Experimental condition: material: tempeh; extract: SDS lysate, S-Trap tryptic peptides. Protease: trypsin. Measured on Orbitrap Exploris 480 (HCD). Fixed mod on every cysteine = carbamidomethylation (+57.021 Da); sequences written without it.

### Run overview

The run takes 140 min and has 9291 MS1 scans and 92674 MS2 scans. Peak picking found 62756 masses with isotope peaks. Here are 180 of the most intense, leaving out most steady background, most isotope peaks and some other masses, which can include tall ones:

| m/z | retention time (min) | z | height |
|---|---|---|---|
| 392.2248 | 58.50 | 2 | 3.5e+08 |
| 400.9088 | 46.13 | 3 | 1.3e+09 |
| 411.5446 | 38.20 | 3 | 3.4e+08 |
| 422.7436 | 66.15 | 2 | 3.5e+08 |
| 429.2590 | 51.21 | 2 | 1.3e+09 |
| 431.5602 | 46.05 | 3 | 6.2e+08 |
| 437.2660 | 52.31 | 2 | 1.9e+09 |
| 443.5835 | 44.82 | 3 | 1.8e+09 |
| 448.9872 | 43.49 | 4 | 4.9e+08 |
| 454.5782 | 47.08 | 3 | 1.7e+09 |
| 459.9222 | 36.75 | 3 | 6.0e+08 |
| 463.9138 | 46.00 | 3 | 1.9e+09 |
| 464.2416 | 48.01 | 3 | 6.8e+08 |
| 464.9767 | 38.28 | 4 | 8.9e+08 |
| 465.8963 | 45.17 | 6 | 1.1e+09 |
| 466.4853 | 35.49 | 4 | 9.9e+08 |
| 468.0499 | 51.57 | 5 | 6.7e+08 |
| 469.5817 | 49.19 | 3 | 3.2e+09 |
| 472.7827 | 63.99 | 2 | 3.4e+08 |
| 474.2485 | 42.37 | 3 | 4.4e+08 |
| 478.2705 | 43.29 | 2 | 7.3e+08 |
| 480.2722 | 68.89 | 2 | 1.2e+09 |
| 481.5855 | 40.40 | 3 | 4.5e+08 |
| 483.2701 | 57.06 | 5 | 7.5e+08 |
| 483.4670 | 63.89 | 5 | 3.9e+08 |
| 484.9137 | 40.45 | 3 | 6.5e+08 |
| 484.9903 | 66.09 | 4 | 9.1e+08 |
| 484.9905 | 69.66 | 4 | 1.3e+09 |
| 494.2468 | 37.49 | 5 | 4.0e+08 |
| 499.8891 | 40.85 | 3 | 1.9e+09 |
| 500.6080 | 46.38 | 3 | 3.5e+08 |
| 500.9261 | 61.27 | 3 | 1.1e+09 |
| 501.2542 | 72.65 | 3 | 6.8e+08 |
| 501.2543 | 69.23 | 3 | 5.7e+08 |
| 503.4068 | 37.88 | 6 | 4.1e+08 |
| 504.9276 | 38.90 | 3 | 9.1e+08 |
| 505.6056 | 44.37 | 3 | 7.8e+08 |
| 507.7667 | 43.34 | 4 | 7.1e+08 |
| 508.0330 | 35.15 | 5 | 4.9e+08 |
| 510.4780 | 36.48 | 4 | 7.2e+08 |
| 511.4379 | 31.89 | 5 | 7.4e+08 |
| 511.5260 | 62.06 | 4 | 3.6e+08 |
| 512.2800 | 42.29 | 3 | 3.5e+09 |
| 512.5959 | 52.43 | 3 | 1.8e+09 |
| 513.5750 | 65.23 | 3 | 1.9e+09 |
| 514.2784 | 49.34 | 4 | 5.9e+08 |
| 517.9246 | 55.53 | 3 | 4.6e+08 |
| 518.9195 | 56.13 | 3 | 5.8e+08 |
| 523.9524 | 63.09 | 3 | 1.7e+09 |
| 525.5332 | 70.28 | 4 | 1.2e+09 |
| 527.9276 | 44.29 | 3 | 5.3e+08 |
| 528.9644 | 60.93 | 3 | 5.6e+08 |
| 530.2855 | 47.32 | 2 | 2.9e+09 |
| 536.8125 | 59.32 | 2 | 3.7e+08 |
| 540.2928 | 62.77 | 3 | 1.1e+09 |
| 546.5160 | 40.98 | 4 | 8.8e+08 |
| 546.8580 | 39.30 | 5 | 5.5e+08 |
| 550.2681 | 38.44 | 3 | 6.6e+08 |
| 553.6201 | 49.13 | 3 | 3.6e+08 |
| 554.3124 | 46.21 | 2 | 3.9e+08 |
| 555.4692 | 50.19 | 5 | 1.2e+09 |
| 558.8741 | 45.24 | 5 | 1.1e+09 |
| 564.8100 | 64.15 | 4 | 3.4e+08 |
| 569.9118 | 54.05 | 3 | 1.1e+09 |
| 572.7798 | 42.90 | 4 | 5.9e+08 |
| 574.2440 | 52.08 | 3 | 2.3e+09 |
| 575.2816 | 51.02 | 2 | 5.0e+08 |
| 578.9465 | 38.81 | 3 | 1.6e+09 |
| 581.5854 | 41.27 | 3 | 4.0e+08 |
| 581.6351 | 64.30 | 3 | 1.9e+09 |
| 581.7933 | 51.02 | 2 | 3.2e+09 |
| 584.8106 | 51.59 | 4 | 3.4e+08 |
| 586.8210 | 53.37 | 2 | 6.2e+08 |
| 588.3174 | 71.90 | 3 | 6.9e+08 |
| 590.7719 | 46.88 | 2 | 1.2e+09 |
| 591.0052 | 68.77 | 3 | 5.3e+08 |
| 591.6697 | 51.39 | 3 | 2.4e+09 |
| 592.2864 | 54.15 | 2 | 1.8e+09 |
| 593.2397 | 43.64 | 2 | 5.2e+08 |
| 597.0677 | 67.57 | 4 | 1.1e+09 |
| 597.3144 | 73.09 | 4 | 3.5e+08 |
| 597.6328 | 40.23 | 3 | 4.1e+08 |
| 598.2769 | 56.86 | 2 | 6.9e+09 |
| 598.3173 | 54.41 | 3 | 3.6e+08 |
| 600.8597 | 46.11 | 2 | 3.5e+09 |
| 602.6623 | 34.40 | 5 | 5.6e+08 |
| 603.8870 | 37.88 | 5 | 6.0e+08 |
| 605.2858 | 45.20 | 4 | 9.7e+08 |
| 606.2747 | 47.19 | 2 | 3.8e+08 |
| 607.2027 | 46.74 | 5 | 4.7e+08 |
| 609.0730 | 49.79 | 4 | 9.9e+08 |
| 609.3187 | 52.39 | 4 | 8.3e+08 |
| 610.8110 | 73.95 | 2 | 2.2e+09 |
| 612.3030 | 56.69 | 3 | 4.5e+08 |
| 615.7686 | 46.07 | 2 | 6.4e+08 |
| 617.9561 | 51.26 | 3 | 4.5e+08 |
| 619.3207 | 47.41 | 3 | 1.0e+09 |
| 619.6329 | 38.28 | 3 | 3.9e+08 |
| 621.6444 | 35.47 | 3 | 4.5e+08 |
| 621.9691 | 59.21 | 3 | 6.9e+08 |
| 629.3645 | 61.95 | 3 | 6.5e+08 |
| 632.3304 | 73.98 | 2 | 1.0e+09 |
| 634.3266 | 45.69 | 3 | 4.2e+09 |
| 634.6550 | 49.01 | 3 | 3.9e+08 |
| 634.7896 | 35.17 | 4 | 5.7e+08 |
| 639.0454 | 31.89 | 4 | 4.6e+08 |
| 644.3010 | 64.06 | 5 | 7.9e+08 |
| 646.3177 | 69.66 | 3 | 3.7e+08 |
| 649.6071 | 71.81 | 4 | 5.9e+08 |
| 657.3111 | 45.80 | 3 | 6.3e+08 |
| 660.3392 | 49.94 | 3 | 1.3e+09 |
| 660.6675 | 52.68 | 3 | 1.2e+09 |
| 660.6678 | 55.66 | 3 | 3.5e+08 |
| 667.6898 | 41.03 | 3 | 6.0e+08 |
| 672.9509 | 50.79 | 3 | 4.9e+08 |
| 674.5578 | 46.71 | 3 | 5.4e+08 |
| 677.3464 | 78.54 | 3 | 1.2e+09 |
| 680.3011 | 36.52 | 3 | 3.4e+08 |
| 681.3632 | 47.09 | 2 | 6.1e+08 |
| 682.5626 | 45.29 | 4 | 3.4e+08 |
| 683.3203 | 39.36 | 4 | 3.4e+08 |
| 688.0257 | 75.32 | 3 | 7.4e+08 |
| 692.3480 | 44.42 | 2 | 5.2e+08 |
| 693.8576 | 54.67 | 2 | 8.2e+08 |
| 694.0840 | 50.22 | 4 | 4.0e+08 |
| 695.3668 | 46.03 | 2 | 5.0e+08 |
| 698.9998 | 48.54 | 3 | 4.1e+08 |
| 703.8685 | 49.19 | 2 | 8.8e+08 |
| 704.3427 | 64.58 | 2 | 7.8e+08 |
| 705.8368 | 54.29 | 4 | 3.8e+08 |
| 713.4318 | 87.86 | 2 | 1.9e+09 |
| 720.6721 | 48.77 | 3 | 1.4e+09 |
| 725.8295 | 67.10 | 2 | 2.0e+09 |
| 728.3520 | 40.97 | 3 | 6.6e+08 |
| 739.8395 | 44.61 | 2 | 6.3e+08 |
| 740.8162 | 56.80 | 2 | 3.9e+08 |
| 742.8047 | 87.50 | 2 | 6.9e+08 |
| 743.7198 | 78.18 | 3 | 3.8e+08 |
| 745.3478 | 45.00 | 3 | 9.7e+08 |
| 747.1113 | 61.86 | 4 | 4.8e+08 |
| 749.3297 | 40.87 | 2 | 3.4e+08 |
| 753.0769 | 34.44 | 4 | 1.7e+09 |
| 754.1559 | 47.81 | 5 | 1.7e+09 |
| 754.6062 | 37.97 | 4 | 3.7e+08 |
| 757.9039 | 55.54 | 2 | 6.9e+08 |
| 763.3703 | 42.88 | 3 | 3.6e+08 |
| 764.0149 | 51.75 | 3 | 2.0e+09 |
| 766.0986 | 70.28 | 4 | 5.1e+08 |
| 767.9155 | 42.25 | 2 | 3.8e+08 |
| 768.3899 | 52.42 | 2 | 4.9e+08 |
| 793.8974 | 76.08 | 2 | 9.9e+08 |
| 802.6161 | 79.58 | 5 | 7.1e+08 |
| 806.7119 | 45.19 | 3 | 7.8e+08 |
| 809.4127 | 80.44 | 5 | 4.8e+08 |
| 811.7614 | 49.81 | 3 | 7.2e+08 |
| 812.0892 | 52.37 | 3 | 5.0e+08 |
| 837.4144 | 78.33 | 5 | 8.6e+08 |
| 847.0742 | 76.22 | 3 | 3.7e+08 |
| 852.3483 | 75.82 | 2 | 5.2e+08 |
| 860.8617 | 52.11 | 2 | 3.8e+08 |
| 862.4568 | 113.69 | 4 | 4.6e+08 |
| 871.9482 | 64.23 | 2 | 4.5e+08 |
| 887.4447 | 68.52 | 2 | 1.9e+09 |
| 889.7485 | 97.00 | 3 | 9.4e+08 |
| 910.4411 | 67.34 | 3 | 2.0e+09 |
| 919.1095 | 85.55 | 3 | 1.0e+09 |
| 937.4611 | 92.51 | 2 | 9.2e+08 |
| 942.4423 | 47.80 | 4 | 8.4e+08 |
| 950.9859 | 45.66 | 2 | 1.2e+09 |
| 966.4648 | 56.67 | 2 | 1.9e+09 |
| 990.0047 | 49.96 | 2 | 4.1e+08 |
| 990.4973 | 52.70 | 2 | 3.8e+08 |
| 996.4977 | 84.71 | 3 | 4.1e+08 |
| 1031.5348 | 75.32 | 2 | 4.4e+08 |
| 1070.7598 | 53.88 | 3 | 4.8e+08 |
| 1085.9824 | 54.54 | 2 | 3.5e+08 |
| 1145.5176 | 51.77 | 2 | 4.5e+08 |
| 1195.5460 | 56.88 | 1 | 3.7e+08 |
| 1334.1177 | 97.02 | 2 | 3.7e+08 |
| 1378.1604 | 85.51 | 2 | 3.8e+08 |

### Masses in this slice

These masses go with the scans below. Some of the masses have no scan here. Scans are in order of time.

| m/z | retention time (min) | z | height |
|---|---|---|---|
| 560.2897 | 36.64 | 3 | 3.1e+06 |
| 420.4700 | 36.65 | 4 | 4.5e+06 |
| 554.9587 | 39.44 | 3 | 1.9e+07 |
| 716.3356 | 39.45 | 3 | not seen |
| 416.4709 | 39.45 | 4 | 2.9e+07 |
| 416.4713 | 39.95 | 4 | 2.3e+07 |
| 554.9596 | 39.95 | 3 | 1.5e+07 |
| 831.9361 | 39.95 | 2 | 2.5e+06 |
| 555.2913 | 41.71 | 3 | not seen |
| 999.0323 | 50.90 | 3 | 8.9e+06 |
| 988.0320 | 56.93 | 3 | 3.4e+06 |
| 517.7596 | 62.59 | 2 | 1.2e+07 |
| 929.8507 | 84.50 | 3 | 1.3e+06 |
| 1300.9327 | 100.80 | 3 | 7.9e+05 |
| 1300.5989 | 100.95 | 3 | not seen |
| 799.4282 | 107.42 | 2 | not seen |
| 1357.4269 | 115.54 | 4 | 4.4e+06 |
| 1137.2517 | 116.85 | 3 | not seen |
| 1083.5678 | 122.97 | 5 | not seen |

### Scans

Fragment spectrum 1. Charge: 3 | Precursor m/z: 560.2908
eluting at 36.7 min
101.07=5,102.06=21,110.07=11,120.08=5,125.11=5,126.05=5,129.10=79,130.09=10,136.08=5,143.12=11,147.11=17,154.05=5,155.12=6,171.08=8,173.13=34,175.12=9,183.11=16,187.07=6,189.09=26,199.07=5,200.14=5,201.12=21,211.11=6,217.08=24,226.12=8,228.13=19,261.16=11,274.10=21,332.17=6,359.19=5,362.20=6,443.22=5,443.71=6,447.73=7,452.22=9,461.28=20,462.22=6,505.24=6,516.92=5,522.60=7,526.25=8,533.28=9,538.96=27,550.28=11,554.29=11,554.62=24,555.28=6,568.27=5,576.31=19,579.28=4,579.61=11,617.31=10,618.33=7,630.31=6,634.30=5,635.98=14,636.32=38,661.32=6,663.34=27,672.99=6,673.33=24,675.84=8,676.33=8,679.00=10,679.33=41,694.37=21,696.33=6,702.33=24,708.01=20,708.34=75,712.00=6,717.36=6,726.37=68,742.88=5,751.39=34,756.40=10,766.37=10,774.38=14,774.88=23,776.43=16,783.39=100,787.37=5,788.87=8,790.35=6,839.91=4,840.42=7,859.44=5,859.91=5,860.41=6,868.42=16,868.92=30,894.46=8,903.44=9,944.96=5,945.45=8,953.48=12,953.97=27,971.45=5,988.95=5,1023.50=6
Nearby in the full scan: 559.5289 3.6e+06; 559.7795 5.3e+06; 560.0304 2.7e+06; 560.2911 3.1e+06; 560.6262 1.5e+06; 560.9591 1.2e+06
Explained peaks: y1 = 175.12; a2 = 200.14; b2-NH3 = 211.11; b2 = 228.13; y6^2+ = 332.17; b8-H2O^2+ = 443.22; b8-NH3^2+ = 443.71; b8^2+ = 452.22; y4 = 461.28; y14^3+ = 522.60; precursor-CH4SO^3+ = 538.96; precursor-H2O^3+ = 554.29; precursor-NH3^3+ = 554.62; y5 = 576.31; y11^2+ = 618.33; y6 = 663.34; y12^2+ = 675.84; y13-CH4SO^2+ = 694.37; y13-H2O^2+ = 717.36; y13^2+ = 726.37; y14-CH4SO^2+ = 751.39; b7 = 756.40; y14-H2O^2+ = 774.38; y14-NH3^2+ = 774.88; y7 = 776.43; y14^2+ = 783.39; b8 = 903.44
Best match: INTDRGVM(ox)LSDGKTR - confident, 99%
Apparently also in the isolation window: LSEGLGFKHDQESKESTTNK, charge 4, m/z 559.53; its peaks: y1 = 147.11; b2 = 201.12; y2 = 261.16; y3 = 362.20; y5 = 550.28; y6 = 679.33; y8 = 894.46; y9 = 1023.50

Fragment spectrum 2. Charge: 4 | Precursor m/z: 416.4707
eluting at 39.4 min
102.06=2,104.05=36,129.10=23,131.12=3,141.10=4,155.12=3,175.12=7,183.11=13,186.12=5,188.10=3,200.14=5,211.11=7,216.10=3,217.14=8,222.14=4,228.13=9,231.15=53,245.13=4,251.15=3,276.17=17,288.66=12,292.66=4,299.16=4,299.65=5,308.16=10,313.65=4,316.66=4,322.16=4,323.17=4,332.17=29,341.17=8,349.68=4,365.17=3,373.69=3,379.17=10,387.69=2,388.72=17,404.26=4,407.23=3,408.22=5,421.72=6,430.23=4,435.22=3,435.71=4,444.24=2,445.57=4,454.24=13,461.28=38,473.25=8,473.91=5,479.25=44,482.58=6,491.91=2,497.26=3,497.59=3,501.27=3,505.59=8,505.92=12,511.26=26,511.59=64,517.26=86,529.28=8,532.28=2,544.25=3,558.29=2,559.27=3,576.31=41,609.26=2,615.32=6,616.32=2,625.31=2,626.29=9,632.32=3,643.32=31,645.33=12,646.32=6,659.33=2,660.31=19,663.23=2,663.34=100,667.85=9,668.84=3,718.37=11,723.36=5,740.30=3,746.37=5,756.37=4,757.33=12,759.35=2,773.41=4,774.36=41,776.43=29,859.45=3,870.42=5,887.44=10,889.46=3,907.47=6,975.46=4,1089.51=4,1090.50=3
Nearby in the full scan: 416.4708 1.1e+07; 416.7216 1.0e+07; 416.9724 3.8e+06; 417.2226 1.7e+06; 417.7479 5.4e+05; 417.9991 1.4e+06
Against scan 1, the neutral mass is about 16.00 Da lighter. Shared peaks include that scan's b2, y1, y4, y5, y6, y6^2+ and y7. Shifted by that mass, divided by the ion's charge: scan 1's b8 to 887.44, y12^2+ to 667.85, y13^2+ to 718.37, y14^3+ to 517.26.
Explained peaks: Imm-M = 104.05; y1 = 175.12; internal-GK = 186.12; internal-NT-CO = 188.10; a2 = 200.14; b2-NH3 = 211.11; internal-NT = 216.10; internal-ML-CO = 217.14; y4-H2O^2+ = 222.14; b2 = 228.13; y4^2+ = 231.15; internal-ML = 245.13; y2 = 276.17; y5^2+ = 288.66; y6-H2O^2+ = 323.17; y6^2+ = 332.17; y7^2+ = 388.72; y3 = 404.26; y11^3+ = 407.23; b8-H2O^2+ = 435.22; b8-NH3^2+ = 435.71; internal-RGVM = 444.24; y12^3+ = 445.57; y8^2+ = 454.24; y4 = 461.28; y13^3+ = 479.25; y14^3+ = 517.26; y10^2+ = 532.28; y5 = 576.31; y6-H2O = 645.33; y6-NH3 = 646.32; y12-NH3^2+ = 659.33; y6 = 663.34; y12^2+ = 667.85; y13^2+ = 718.37; y7 = 776.43; a8 = 859.45; b8-NH3 = 870.42; b8 = 887.44; y8-H2O = 889.46; y8 = 907.47
Best match: INTDRGVMLSDGKTR - confident, 99%

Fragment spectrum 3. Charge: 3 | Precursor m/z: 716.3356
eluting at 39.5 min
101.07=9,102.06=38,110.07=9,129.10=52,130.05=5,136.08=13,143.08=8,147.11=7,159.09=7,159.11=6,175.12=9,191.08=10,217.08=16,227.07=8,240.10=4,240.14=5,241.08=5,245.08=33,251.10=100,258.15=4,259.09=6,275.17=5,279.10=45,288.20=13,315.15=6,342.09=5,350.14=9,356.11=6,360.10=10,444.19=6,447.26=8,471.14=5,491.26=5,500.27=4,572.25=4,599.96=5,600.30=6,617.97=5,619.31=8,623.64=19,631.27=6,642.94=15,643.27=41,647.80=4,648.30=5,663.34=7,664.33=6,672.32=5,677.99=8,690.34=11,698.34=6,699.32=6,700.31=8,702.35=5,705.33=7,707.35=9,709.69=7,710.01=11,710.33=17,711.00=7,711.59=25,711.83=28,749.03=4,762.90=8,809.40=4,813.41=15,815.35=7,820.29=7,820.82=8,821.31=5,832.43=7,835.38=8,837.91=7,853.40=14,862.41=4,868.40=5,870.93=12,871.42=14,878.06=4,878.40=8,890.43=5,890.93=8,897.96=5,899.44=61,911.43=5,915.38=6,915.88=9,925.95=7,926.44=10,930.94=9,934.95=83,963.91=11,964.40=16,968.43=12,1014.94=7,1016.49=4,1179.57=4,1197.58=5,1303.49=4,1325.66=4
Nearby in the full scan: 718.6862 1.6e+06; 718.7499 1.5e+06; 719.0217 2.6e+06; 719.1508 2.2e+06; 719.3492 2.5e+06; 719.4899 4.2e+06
Explained peaks: Imm-Q = 101.07; y1-H2O = 129.10; Imm-Y = 136.08; y1 = 147.11; internal-DT = 217.08; a2 = 251.10; y2-NH3 = 258.15; y2 = 275.17; b2 = 279.10; b3 = 350.14; y4 = 447.26; y17^3+ = 599.96; y17^3+ 13C = 600.30; y6 = 619.31; y18^3+ = 623.64; b12^2+ = 647.80; b12^2+ 13C = 648.30; y12^2+ = 663.34; y19^3+ = 677.99; y7 = 690.34; precursor-H2O^3+ = 710.33; y14^2+ = 762.90; y15^2+ = 813.41; y8 = 853.40; y16-NH3^2+ = 862.41; y16^2+ = 870.93; y17-H2O^2+ = 890.43; y17-NH3^2+ = 890.93; y17^2+ = 899.44; y18-H2O^2+ = 925.95; y18-NH3^2+ = 926.44; y18^2+ = 934.95; y9 = 968.43; y19^2+ = 1016.49; b11 = 1179.57; y11 = 1197.58; y12 = 1325.66
Best match: DYAGDTAQKTKDYAGDTAQK - confident, 99%

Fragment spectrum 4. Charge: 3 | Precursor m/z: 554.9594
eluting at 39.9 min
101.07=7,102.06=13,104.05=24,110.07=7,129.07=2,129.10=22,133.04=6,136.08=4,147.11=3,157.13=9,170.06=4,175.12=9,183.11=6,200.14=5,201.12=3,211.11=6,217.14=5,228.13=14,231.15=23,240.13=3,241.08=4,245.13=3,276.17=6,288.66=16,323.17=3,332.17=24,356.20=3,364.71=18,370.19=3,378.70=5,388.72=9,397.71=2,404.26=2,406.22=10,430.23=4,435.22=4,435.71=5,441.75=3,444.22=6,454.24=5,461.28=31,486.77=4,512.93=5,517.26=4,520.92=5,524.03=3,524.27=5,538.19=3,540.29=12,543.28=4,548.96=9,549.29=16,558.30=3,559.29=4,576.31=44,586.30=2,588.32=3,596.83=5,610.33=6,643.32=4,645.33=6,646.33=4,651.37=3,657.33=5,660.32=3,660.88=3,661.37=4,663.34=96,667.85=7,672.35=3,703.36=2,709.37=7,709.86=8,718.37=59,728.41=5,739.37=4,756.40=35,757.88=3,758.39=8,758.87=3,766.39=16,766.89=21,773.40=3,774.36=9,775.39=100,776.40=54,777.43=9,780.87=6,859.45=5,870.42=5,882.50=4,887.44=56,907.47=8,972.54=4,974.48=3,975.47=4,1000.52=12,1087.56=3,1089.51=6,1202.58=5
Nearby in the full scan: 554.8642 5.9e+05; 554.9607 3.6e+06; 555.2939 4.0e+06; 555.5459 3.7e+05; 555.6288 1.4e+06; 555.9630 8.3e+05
The same neutral mass as scan 2, at another charge and at about the same time. The peaks in common include that scan's y6, y6^2+, y7^2+, y8, y8^2+, y12^2+, y13^2+ and y14^3+.
Explained peaks: Imm-M = 104.05; y1 = 175.12; internal-LS-H2O = 183.11; a2 = 200.14; internal-LS = 201.12; b2-NH3 = 211.11; internal-ML-CO = 217.14; b2 = 228.13; y4^2+ = 231.15; internal-ML = 245.13; y2 = 276.17; y5^2+ = 288.66; y6-H2O^2+ = 323.17; y6^2+ = 332.17; b7-NH3^2+ = 370.19; b7^2+ = 378.70; y7^2+ = 388.72; y3 = 404.26; b8-H2O^2+ = 435.22; b8-NH3^2+ = 435.71; b8^2+ = 444.22; y8^2+ = 454.24; y4 = 461.28; y14^3+ = 517.26; precursor-H2O^3+ = 548.96; precursor-NH3^3+ = 549.29; y5-H2O = 558.30; y5-NH3 = 559.29; y5 = 576.31; y11^2+ = 610.33; y6-H2O = 645.33; b6 = 657.33; y6 = 663.34; y12^2+ = 667.85; y13-H2O^2+ = 709.37; y13-NH3^2+ = 709.86; y13^2+ = 718.37; a7 = 728.41; b7-NH3 = 739.37; b7 = 756.40; y14-H2O^2+ = 766.39; y14-NH3^2+ = 766.89; y14^2+ = 775.39; a8 = 859.45; b8-NH3 = 870.42; b8 = 887.44; y8 = 907.47; a9 = 972.54; b9 = 1000.52; b10 = 1087.56; b11 = 1202.58
Best match: INTDRGVMLSDGKTR - confident, 99%

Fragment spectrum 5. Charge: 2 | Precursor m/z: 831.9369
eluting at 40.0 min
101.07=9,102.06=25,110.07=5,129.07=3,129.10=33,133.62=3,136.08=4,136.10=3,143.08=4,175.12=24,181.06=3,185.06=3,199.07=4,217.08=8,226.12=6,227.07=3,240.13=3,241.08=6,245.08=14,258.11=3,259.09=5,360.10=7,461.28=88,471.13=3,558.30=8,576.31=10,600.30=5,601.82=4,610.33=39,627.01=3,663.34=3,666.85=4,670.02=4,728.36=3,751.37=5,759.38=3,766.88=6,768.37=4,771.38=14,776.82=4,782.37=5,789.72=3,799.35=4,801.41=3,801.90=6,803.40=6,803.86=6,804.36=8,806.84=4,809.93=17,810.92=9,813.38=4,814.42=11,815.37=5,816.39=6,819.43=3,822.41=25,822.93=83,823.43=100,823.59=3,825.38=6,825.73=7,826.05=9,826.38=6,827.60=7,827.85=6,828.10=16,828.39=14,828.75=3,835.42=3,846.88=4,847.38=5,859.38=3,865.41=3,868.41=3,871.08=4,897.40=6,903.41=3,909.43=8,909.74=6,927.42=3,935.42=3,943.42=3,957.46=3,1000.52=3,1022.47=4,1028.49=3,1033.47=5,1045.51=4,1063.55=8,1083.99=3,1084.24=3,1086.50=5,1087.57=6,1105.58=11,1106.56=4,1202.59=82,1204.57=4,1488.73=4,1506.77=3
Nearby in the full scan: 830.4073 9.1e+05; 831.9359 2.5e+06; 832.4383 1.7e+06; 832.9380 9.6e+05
Same neutral mass as scan 4, at another charge and at about the same time. Shared peaks include scan 4's b9, b10, b11, y1, y4, y5, y6 and y11^2+.
Explained peaks: y1 = 175.12; internal-TD-H2O = 199.07; internal-TD = 217.08; y4 = 461.28; y5-H2O = 558.30; y5 = 576.31; b5 = 600.30; y11-NH3^2+ = 601.82; y11^2+ = 610.33; y6 = 663.34; y14-NH3^2+ = 766.88; precursor-H2O^2+ = 822.93; precursor-NH3^2+ = 823.43; b9 = 1000.52; y10 = 1063.55; b10 = 1087.57; b11 = 1202.59; b14 = 1488.73
Best match: INTDRGVMLSDGKTR - probable, 90%

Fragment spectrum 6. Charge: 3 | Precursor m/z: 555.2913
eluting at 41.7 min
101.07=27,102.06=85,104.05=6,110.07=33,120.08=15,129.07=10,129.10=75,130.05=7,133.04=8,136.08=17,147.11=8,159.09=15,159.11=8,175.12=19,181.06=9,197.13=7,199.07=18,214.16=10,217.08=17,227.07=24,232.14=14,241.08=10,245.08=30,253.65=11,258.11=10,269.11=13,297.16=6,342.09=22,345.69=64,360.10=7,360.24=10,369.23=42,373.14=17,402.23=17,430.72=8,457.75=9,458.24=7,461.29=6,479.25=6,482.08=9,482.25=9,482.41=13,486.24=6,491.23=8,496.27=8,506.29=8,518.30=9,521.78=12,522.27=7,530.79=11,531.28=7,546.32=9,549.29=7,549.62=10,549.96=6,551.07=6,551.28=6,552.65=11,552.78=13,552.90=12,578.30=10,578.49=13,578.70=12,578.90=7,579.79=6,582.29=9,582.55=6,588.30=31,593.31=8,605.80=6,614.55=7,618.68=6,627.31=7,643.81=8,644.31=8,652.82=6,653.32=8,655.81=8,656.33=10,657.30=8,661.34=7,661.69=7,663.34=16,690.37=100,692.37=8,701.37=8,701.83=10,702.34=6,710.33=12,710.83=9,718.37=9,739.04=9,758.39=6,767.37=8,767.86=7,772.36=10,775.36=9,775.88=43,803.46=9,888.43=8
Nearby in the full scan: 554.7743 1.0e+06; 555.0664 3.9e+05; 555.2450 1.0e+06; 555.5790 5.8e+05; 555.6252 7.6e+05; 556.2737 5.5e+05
Relative to scan 5, this peptide measures about 0.99 Da heavier. Recurring here: that scan's y1, y4 and y6.
Explained peaks: Imm-M = 104.05; y1 = 175.12; y4 = 461.29; y13^3+ = 479.25; precursor-H2O^3+ = 549.29; precursor-H2O^3+ 13C = 549.62; y6 = 663.34; y13^2+ = 718.37; y14-NH3^2+ = 767.37; y14^2+ = 775.88; b8 = 888.43
Best match: IN(deam)TDRGVMLSDGKTR - possible, 50%

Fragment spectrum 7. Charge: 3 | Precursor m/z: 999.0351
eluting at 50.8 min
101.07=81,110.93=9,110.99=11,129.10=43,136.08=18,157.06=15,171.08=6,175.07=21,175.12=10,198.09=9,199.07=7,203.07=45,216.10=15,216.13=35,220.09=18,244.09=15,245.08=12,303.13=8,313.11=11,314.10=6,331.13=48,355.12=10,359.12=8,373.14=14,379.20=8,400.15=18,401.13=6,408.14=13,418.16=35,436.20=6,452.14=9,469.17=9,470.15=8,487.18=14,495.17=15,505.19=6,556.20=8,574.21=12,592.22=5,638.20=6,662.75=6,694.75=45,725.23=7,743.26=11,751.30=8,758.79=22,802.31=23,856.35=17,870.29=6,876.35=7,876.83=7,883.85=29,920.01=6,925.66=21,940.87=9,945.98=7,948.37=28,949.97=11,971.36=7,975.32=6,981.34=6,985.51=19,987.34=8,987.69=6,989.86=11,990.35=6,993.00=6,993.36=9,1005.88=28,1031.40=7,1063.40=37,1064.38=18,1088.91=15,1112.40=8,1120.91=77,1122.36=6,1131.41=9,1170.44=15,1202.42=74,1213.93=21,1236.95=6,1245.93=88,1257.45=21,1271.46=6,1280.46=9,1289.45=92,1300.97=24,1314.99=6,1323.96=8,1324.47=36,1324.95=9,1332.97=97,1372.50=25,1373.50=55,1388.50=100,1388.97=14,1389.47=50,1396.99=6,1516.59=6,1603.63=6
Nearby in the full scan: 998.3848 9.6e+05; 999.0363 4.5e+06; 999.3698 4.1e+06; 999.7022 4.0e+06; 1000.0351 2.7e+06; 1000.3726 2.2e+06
Explained peaks: Imm-Q = 101.07; Imm-Y = 136.08; a2 = 175.07; y1 = 175.12; internal-QS-H2O = 198.09; b2 = 203.07; internal-QS = 216.10; internal-SK = 216.13; internal-DQ = 244.09; internal-DE = 245.08; a3 = 303.13; b3-H2O = 313.11; b3-NH3 = 314.10; b3 = 331.13; internal-YSK = 379.20; b4-H2O = 400.15; b4-NH3 = 401.13; internal-DEY = 408.14; b4 = 418.16; y3 = 436.20; b5-H2O = 487.18; internal-DEYS = 495.17; b5 = 505.19; b6-H2O = 574.21; b6 = 592.22; y10-CH4SO^2+ = 662.75; y10^2+ = 694.75; y5 = 743.26; y11^2+ = 758.79; y12^2+ = 802.31; y6 = 856.35; y13^2+ = 883.85; y14^2+ = 948.37; y7 = 971.36; precursor-NH3^3+ = 993.36; y15^2+ = 1005.88; y16^2+ = 1063.40; y17-CH4SO^2+ = 1088.91; y17-NH3^2+ = 1112.40; y17^2+ = 1120.91; y8 = 1131.41; y18-CH4SO^2+ = 1170.44; y18^2+ = 1202.42; y19-H2O^2+ = 1236.95; y19^2+ = 1245.93; b21-H2O^2+ = 1271.46; b21^2+ = 1280.46; y20^2+ = 1289.45; y21-H2O^2+ = 1323.96; y21-NH3^2+ = 1324.47; y21^2+ = 1332.97; y10 = 1388.50; y22^2+ = 1396.99; y11 = 1516.59; y12 = 1603.63
Best match: SDQSSSYDDDEYSKPCCDLCM(ox)CTR - confident, 99%

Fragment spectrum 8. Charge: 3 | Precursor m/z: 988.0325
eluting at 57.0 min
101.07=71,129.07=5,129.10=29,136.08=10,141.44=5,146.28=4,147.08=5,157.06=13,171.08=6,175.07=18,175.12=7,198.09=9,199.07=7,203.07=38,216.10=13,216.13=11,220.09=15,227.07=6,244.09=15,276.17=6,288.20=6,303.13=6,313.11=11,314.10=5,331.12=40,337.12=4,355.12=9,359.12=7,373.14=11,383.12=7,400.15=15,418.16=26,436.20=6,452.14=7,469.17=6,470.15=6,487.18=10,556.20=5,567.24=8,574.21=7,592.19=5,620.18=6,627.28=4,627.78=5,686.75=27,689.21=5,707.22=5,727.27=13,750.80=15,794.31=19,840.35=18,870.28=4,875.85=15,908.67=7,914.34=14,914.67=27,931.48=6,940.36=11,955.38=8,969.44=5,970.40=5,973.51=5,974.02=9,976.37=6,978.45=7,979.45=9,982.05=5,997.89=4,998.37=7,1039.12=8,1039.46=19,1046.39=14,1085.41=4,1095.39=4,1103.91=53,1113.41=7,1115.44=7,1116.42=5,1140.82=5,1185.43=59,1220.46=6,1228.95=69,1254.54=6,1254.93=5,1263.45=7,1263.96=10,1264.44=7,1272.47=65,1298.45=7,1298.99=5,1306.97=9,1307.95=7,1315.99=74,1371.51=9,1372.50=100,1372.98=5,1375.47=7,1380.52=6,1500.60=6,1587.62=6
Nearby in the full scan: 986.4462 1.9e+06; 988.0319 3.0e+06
Explained peaks: -
Best match: not identified

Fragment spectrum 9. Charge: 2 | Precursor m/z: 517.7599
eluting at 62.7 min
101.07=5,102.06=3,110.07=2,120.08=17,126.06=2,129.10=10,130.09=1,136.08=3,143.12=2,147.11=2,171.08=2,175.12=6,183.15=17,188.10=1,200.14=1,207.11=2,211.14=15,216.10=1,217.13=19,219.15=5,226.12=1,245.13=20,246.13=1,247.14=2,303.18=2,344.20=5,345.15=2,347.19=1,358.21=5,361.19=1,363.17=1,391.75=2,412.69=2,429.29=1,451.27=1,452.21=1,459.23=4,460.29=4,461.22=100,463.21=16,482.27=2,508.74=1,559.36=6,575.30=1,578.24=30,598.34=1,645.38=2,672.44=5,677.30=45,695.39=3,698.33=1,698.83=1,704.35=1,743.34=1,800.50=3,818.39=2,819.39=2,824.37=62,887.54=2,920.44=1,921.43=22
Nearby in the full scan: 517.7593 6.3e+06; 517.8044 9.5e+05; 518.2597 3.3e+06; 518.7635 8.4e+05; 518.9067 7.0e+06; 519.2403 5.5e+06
Explained peaks: Imm-F = 120.08; y1 = 175.12; a2 = 183.15; b2 = 211.14; internal-PF-CO = 217.13; internal-FV-CO = 219.15; internal-PF = 245.13; internal-FV = 247.14; y3 = 303.18; internal-PFV = 344.20; b3 = 358.21; y7^2+ = 412.69; y8-H2O^2+ = 452.21; internal-PFVD = 459.23; y8^2+ = 461.22; y4 = 463.21; y5 = 578.24; y6 = 677.30; y7 = 824.37; y8 = 921.43
Best match: LPFVDCGAR - confident, 99%

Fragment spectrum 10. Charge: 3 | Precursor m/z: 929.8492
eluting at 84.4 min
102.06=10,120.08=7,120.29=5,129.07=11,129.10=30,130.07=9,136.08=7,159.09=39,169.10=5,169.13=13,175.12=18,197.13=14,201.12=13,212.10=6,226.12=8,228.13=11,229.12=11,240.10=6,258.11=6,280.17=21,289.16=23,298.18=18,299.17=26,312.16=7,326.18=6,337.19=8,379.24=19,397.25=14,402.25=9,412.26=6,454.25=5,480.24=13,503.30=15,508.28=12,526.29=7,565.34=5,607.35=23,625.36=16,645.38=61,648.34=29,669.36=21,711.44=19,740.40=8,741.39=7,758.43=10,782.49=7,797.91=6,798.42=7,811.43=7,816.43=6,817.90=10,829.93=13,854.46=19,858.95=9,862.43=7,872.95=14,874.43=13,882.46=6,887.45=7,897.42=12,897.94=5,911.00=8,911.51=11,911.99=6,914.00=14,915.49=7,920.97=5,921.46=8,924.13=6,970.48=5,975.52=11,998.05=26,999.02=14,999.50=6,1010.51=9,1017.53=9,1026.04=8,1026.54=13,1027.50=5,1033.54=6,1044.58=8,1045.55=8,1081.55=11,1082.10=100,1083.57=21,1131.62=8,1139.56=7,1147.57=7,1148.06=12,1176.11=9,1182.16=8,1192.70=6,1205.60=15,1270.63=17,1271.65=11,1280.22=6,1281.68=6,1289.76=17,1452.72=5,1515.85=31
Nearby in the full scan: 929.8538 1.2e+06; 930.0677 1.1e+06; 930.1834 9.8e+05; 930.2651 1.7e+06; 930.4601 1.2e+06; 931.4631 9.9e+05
Explained peaks: Imm-E = 102.06; y1-H2O = 129.10; a2 = 201.12; b2 = 229.12; a3 = 298.18; internal-PVD = 312.16; internal-PAPA = 337.19; internal-PPLA = 379.24; internal-PVTV = 397.25; internal-PAPVD = 480.24; b5-H2O = 508.28; b5 = 526.29; internal-PPLEK = 565.34; b6-H2O = 607.35; b6 = 625.36; y12^2+ = 645.38; y6 = 711.44; y14^2+ = 758.43; y17^2+ = 914.00; y19^2+ = 998.05; y21^2+ = 1082.10; y22^2+ = 1131.62; y23^2+ = 1182.16; y11 = 1192.70; y25^2+ = 1280.22; y12 = 1289.76; y14 = 1515.85
Best match: VEPVTVPAPAPVDPEPPLAEAPPLEKK - probable, 90%

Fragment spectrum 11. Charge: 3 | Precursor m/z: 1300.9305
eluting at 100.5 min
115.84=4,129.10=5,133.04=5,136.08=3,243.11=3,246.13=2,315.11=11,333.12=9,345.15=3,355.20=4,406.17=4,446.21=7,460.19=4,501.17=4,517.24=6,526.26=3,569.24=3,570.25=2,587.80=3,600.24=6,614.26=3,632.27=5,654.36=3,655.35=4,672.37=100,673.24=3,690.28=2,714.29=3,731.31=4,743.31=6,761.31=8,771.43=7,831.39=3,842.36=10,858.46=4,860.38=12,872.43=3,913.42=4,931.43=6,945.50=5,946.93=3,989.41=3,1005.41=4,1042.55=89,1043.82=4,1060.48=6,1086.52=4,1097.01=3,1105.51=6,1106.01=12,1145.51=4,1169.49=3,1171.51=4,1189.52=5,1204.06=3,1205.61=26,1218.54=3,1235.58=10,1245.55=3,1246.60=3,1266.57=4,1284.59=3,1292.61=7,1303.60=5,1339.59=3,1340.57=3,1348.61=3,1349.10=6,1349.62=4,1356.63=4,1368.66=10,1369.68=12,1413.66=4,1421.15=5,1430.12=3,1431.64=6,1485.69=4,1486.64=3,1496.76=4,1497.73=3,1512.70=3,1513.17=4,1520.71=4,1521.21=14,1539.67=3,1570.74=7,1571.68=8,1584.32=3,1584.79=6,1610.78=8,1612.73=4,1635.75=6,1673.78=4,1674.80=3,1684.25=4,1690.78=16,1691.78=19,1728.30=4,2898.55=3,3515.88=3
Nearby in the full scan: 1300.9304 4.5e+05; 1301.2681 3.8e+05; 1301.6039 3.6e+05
Explained peaks: y1-H2O = 129.10; Imm-C(cam) = 133.04; Imm-Y = 136.08; internal-NQ = 243.11; b3-H2O = 315.11; b3 = 333.12; internal-NQY = 406.17; b4 = 446.21; internal-CLAD = 460.19; b5 = 517.24; internal-NQYY = 569.24; b6-H2O = 614.26; b6 = 632.27; y7-H2O = 654.36; y7-NH3 = 655.35; y7 = 672.37; b7-H2O = 743.31; b7 = 761.31; y8 = 771.43; b8-H2O = 842.36; y9 = 858.46; b8 = 860.38; b9-H2O = 913.42; b9 = 931.43; y10 = 945.50; y11 = 1042.55; y20-H2O^2+ = 1097.01; y20^2+ = 1106.01; y21^2+ = 1171.51; b11 = 1189.52; y12 = 1205.61; y22^2+ = 1235.58; b12-H2O = 1284.59; b23-H2O^2+ = 1339.59; y24^2+ = 1356.63; y13 = 1368.66; y13 13C = 1369.68; y25^2+ = 1421.15; b24^2+ = 1430.12; b13 = 1431.64; y26^2+ = 1485.69; y14 = 1496.76; y27-NH3^2+ = 1512.70; b26-H2O^2+ = 1513.17; y27^2+ = 1521.21; y28^2+ = 1570.74; y15 = 1610.78; y30-NH3^2+ = 1684.25; b15 = 1690.78; b15 13C = 1691.78; y31^2+ = 1728.30
Best match: ATCLADEVAEEIEKMPCEN(deam)VNQYYPSSVPGSGNLK - likely, 75%; else ATCLADEVAEEIEKMPCENVN(deam)QYYPSSVPGSGNLK - unlikely, 10%; else ATCLADEVAEEIEKMPCENVNQ(deam)YYPSSVPGSGNLK - unlikely, 5%

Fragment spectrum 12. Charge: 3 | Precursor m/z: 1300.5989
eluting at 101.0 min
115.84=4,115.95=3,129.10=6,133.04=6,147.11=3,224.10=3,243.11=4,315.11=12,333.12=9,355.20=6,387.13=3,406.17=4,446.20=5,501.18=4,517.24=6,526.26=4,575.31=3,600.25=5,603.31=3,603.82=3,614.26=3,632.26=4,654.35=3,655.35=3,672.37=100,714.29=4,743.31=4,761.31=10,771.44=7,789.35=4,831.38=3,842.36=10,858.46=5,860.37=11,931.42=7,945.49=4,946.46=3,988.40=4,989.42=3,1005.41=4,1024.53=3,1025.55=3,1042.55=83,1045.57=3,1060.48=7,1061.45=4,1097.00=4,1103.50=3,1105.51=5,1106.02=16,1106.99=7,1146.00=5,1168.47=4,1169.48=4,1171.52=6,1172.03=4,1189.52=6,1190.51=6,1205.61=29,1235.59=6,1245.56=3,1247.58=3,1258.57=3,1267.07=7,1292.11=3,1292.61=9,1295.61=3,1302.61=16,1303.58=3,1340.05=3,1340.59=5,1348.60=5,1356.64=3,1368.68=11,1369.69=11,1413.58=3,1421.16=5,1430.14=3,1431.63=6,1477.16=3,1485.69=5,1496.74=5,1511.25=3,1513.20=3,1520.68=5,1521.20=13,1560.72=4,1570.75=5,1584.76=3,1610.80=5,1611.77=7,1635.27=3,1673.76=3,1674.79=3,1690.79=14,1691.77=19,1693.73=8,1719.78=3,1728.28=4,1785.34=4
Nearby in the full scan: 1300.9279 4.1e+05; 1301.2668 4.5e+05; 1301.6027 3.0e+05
Explained peaks: y1-H2O = 129.10; Imm-C(cam) = 133.04; y1 = 147.11; internal-NQ = 243.11; b3-H2O = 315.11; b3 = 333.12; internal-PCE = 387.13; internal-NQY = 406.17; b4 = 446.20; internal-PCEN = 501.18; b5 = 517.24; internal-PGSGNL = 526.26; y6 = 575.31; internal-PCENV = 600.25; y12^2+ = 603.31; y12^2+ 13C = 603.82; b6-H2O = 614.26; b6 = 632.26; y7-H2O = 654.35; y7-NH3 = 655.35; y7 = 672.37; internal-PCENVN = 714.29; b7-H2O = 743.31; b7 = 761.31; y8 = 771.44; b8-H2O = 842.36; y9 = 858.46; b8 = 860.37; b9 = 931.42; y10 = 945.49; y11-H2O = 1024.53; y11 = 1042.55; b10 = 1060.48; y20-NH3^2+ = 1097.00; y20^2+ = 1105.51; b11 = 1189.52; y12 = 1205.61; b12 = 1302.61; y13 = 1368.68; y13 13C = 1369.69; b13 = 1431.63; y14 = 1496.74; y27^2+ = 1520.68; y15 = 1610.80; b15-NH3 = 1673.76; b15 = 1690.79; b30^2+ = 1691.77
Best match: ATCLADEVAEEIEKMPCENVNQYYPSSVPGSGNLK - confident, 99%

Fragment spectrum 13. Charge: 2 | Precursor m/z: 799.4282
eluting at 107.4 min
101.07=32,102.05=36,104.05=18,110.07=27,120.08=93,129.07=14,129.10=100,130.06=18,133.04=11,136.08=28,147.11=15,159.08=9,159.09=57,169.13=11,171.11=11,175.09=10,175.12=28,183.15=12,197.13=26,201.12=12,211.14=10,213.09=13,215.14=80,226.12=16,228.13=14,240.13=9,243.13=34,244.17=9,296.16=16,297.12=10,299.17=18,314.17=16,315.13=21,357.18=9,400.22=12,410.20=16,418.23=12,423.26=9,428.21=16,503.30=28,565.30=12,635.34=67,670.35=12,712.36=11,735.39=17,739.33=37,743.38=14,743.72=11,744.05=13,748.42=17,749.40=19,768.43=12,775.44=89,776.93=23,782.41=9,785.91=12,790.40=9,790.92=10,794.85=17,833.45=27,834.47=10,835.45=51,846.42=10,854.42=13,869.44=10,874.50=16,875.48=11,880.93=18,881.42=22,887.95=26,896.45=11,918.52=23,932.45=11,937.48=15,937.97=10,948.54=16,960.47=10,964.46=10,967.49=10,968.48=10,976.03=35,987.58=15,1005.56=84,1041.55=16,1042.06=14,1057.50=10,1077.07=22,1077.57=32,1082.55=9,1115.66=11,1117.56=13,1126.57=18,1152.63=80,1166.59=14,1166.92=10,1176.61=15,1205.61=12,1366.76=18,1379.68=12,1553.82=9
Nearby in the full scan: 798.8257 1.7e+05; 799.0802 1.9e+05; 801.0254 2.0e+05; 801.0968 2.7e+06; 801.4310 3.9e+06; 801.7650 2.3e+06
Explained peaks: Imm-F = 120.08; y1-H2O = 129.10; Imm-Y = 136.08; y1 = 147.11; b2 = 159.08; b4-H2O = 315.13; y7^2+ = 418.23; y3 = 423.26; b5-H2O = 428.21; y5 = 635.34; y6 = 748.42; precursor-NH3^2+ = 790.92; y7 = 835.45; y8 = 948.54; y9 = 1005.56; y10 = 1152.63
Best match: ASSSLFGLSLPDYLK - confident, 99%

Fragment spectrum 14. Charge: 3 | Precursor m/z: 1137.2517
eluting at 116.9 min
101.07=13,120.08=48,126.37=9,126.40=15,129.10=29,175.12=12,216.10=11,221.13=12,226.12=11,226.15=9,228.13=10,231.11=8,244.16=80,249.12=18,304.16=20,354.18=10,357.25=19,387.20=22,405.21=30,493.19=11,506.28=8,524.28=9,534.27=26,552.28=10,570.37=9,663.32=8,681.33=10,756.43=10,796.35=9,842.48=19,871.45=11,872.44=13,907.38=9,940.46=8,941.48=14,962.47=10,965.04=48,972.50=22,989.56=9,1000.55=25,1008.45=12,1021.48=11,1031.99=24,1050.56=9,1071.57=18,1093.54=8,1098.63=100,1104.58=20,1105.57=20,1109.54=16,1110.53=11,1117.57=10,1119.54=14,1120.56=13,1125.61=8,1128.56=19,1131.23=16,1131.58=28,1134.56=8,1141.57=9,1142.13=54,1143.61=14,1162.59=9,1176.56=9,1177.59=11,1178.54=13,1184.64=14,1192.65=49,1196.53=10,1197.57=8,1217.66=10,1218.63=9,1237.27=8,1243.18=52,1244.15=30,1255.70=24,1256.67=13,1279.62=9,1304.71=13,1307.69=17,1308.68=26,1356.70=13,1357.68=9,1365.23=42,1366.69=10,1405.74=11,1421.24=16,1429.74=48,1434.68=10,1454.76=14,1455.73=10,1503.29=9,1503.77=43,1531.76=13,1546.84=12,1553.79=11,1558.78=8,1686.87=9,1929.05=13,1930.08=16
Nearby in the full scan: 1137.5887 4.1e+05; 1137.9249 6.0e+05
Explained peaks: Imm-F = 120.08; a2 = 129.10; internal-FT-CO = 221.13; y2-H2O = 226.15; internal-FT-H2O = 231.11; y2 = 244.16; internal-FT = 249.12; b3 = 304.16; y3 = 357.25; b4-H2O = 387.20; b4 = 405.21; internal-TFED = 493.19; b5-H2O = 534.27; b5 = 552.28; y5 = 570.37; b6-H2O = 663.32; b6 = 681.33; y7 = 756.43; b7 = 796.35; y8 = 871.45; b8-H2O = 907.38; y18^2+ = 965.04; y9 = 972.50; y19^2+ = 1000.55; y10 = 1071.57; y21^2+ = 1098.63; precursor-H2O^3+ = 1131.23; precursor-NH3^3+ = 1131.58; y22^2+ = 1142.13; y11 = 1184.64; y23^2+ = 1192.65; b11-H2O = 1196.53; y24^2+ = 1243.18; y12 = 1255.70; y25^2+ = 1307.69; y26-NH3^2+ = 1356.70; y26^2+ = 1365.23; y27-NH3^2+ = 1421.24; y27^2+ = 1429.74; y28^2+ = 1503.29; y14 = 1546.84; y29^2+ = 1553.79; y18 = 1929.05
Best match: GVFTFEDETTSPVAPATLYKALVTDADNVIPK - confident, 99%

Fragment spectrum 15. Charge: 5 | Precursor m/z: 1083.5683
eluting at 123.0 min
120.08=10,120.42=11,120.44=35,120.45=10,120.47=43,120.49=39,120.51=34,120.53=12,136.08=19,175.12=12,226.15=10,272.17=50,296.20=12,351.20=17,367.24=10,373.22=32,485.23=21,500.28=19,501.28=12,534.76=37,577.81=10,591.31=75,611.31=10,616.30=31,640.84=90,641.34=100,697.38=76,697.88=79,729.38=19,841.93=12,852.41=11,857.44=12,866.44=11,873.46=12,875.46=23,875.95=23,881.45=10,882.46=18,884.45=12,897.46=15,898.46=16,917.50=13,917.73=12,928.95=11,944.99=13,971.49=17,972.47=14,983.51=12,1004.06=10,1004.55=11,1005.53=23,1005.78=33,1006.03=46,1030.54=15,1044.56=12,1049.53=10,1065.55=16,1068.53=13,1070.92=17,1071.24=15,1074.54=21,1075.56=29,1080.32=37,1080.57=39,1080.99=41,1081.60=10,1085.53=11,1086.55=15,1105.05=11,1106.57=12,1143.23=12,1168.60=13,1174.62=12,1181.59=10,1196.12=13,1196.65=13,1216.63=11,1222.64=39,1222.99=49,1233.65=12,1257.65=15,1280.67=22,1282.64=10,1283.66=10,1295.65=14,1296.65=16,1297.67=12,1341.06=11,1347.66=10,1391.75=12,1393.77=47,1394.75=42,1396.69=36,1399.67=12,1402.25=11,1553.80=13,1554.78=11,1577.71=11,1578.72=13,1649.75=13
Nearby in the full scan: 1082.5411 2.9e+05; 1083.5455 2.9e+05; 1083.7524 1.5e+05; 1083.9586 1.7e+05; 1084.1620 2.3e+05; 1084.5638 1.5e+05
Explained peaks: -
Best match: no confident match

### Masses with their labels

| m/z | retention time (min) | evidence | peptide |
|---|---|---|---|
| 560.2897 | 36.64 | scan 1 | INTDRGVM(ox)LSDGKTR |
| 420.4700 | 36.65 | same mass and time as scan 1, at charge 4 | INTDRGVM(ox)LSDGKTR |
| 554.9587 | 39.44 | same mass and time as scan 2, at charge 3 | INTDRGVMLSDGKTR |
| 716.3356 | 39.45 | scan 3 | DYAGDTAQKTKDYAGDTAQK |
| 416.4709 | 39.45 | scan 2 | INTDRGVMLSDGKTR |
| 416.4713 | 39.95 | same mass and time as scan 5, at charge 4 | INTDRGVMLSDGKTR |
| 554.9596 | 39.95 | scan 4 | INTDRGVMLSDGKTR |
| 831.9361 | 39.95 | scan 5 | INTDRGVMLSDGKTR |
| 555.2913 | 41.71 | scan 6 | IN(deam)TDRGVMLSDGKTR (uncertain) |
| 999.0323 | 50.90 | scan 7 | SDQSSSYDDDEYSKPCCDLCM(ox)CTR |
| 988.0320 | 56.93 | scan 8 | unknown |
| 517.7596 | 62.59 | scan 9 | LPFVDCGAR |
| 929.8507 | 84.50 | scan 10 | VEPVTVPAPAPVDPEPPLAEAPPLEKK |
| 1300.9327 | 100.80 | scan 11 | ATCLADEVAEEIEKMPCEN(deam)VNQYYPSSVPGSGNLK (site uncertain) |
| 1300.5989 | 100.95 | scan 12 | ATCLADEVAEEIEKMPCENVNQYYPSSVPGSGNLK |
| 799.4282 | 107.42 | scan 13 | ASSSLFGLSLPDYLK |
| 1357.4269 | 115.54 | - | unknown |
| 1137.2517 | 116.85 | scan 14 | GVFTFEDETTSPVAPATLYKALVTDADNVIPK |
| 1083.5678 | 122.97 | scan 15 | unknown |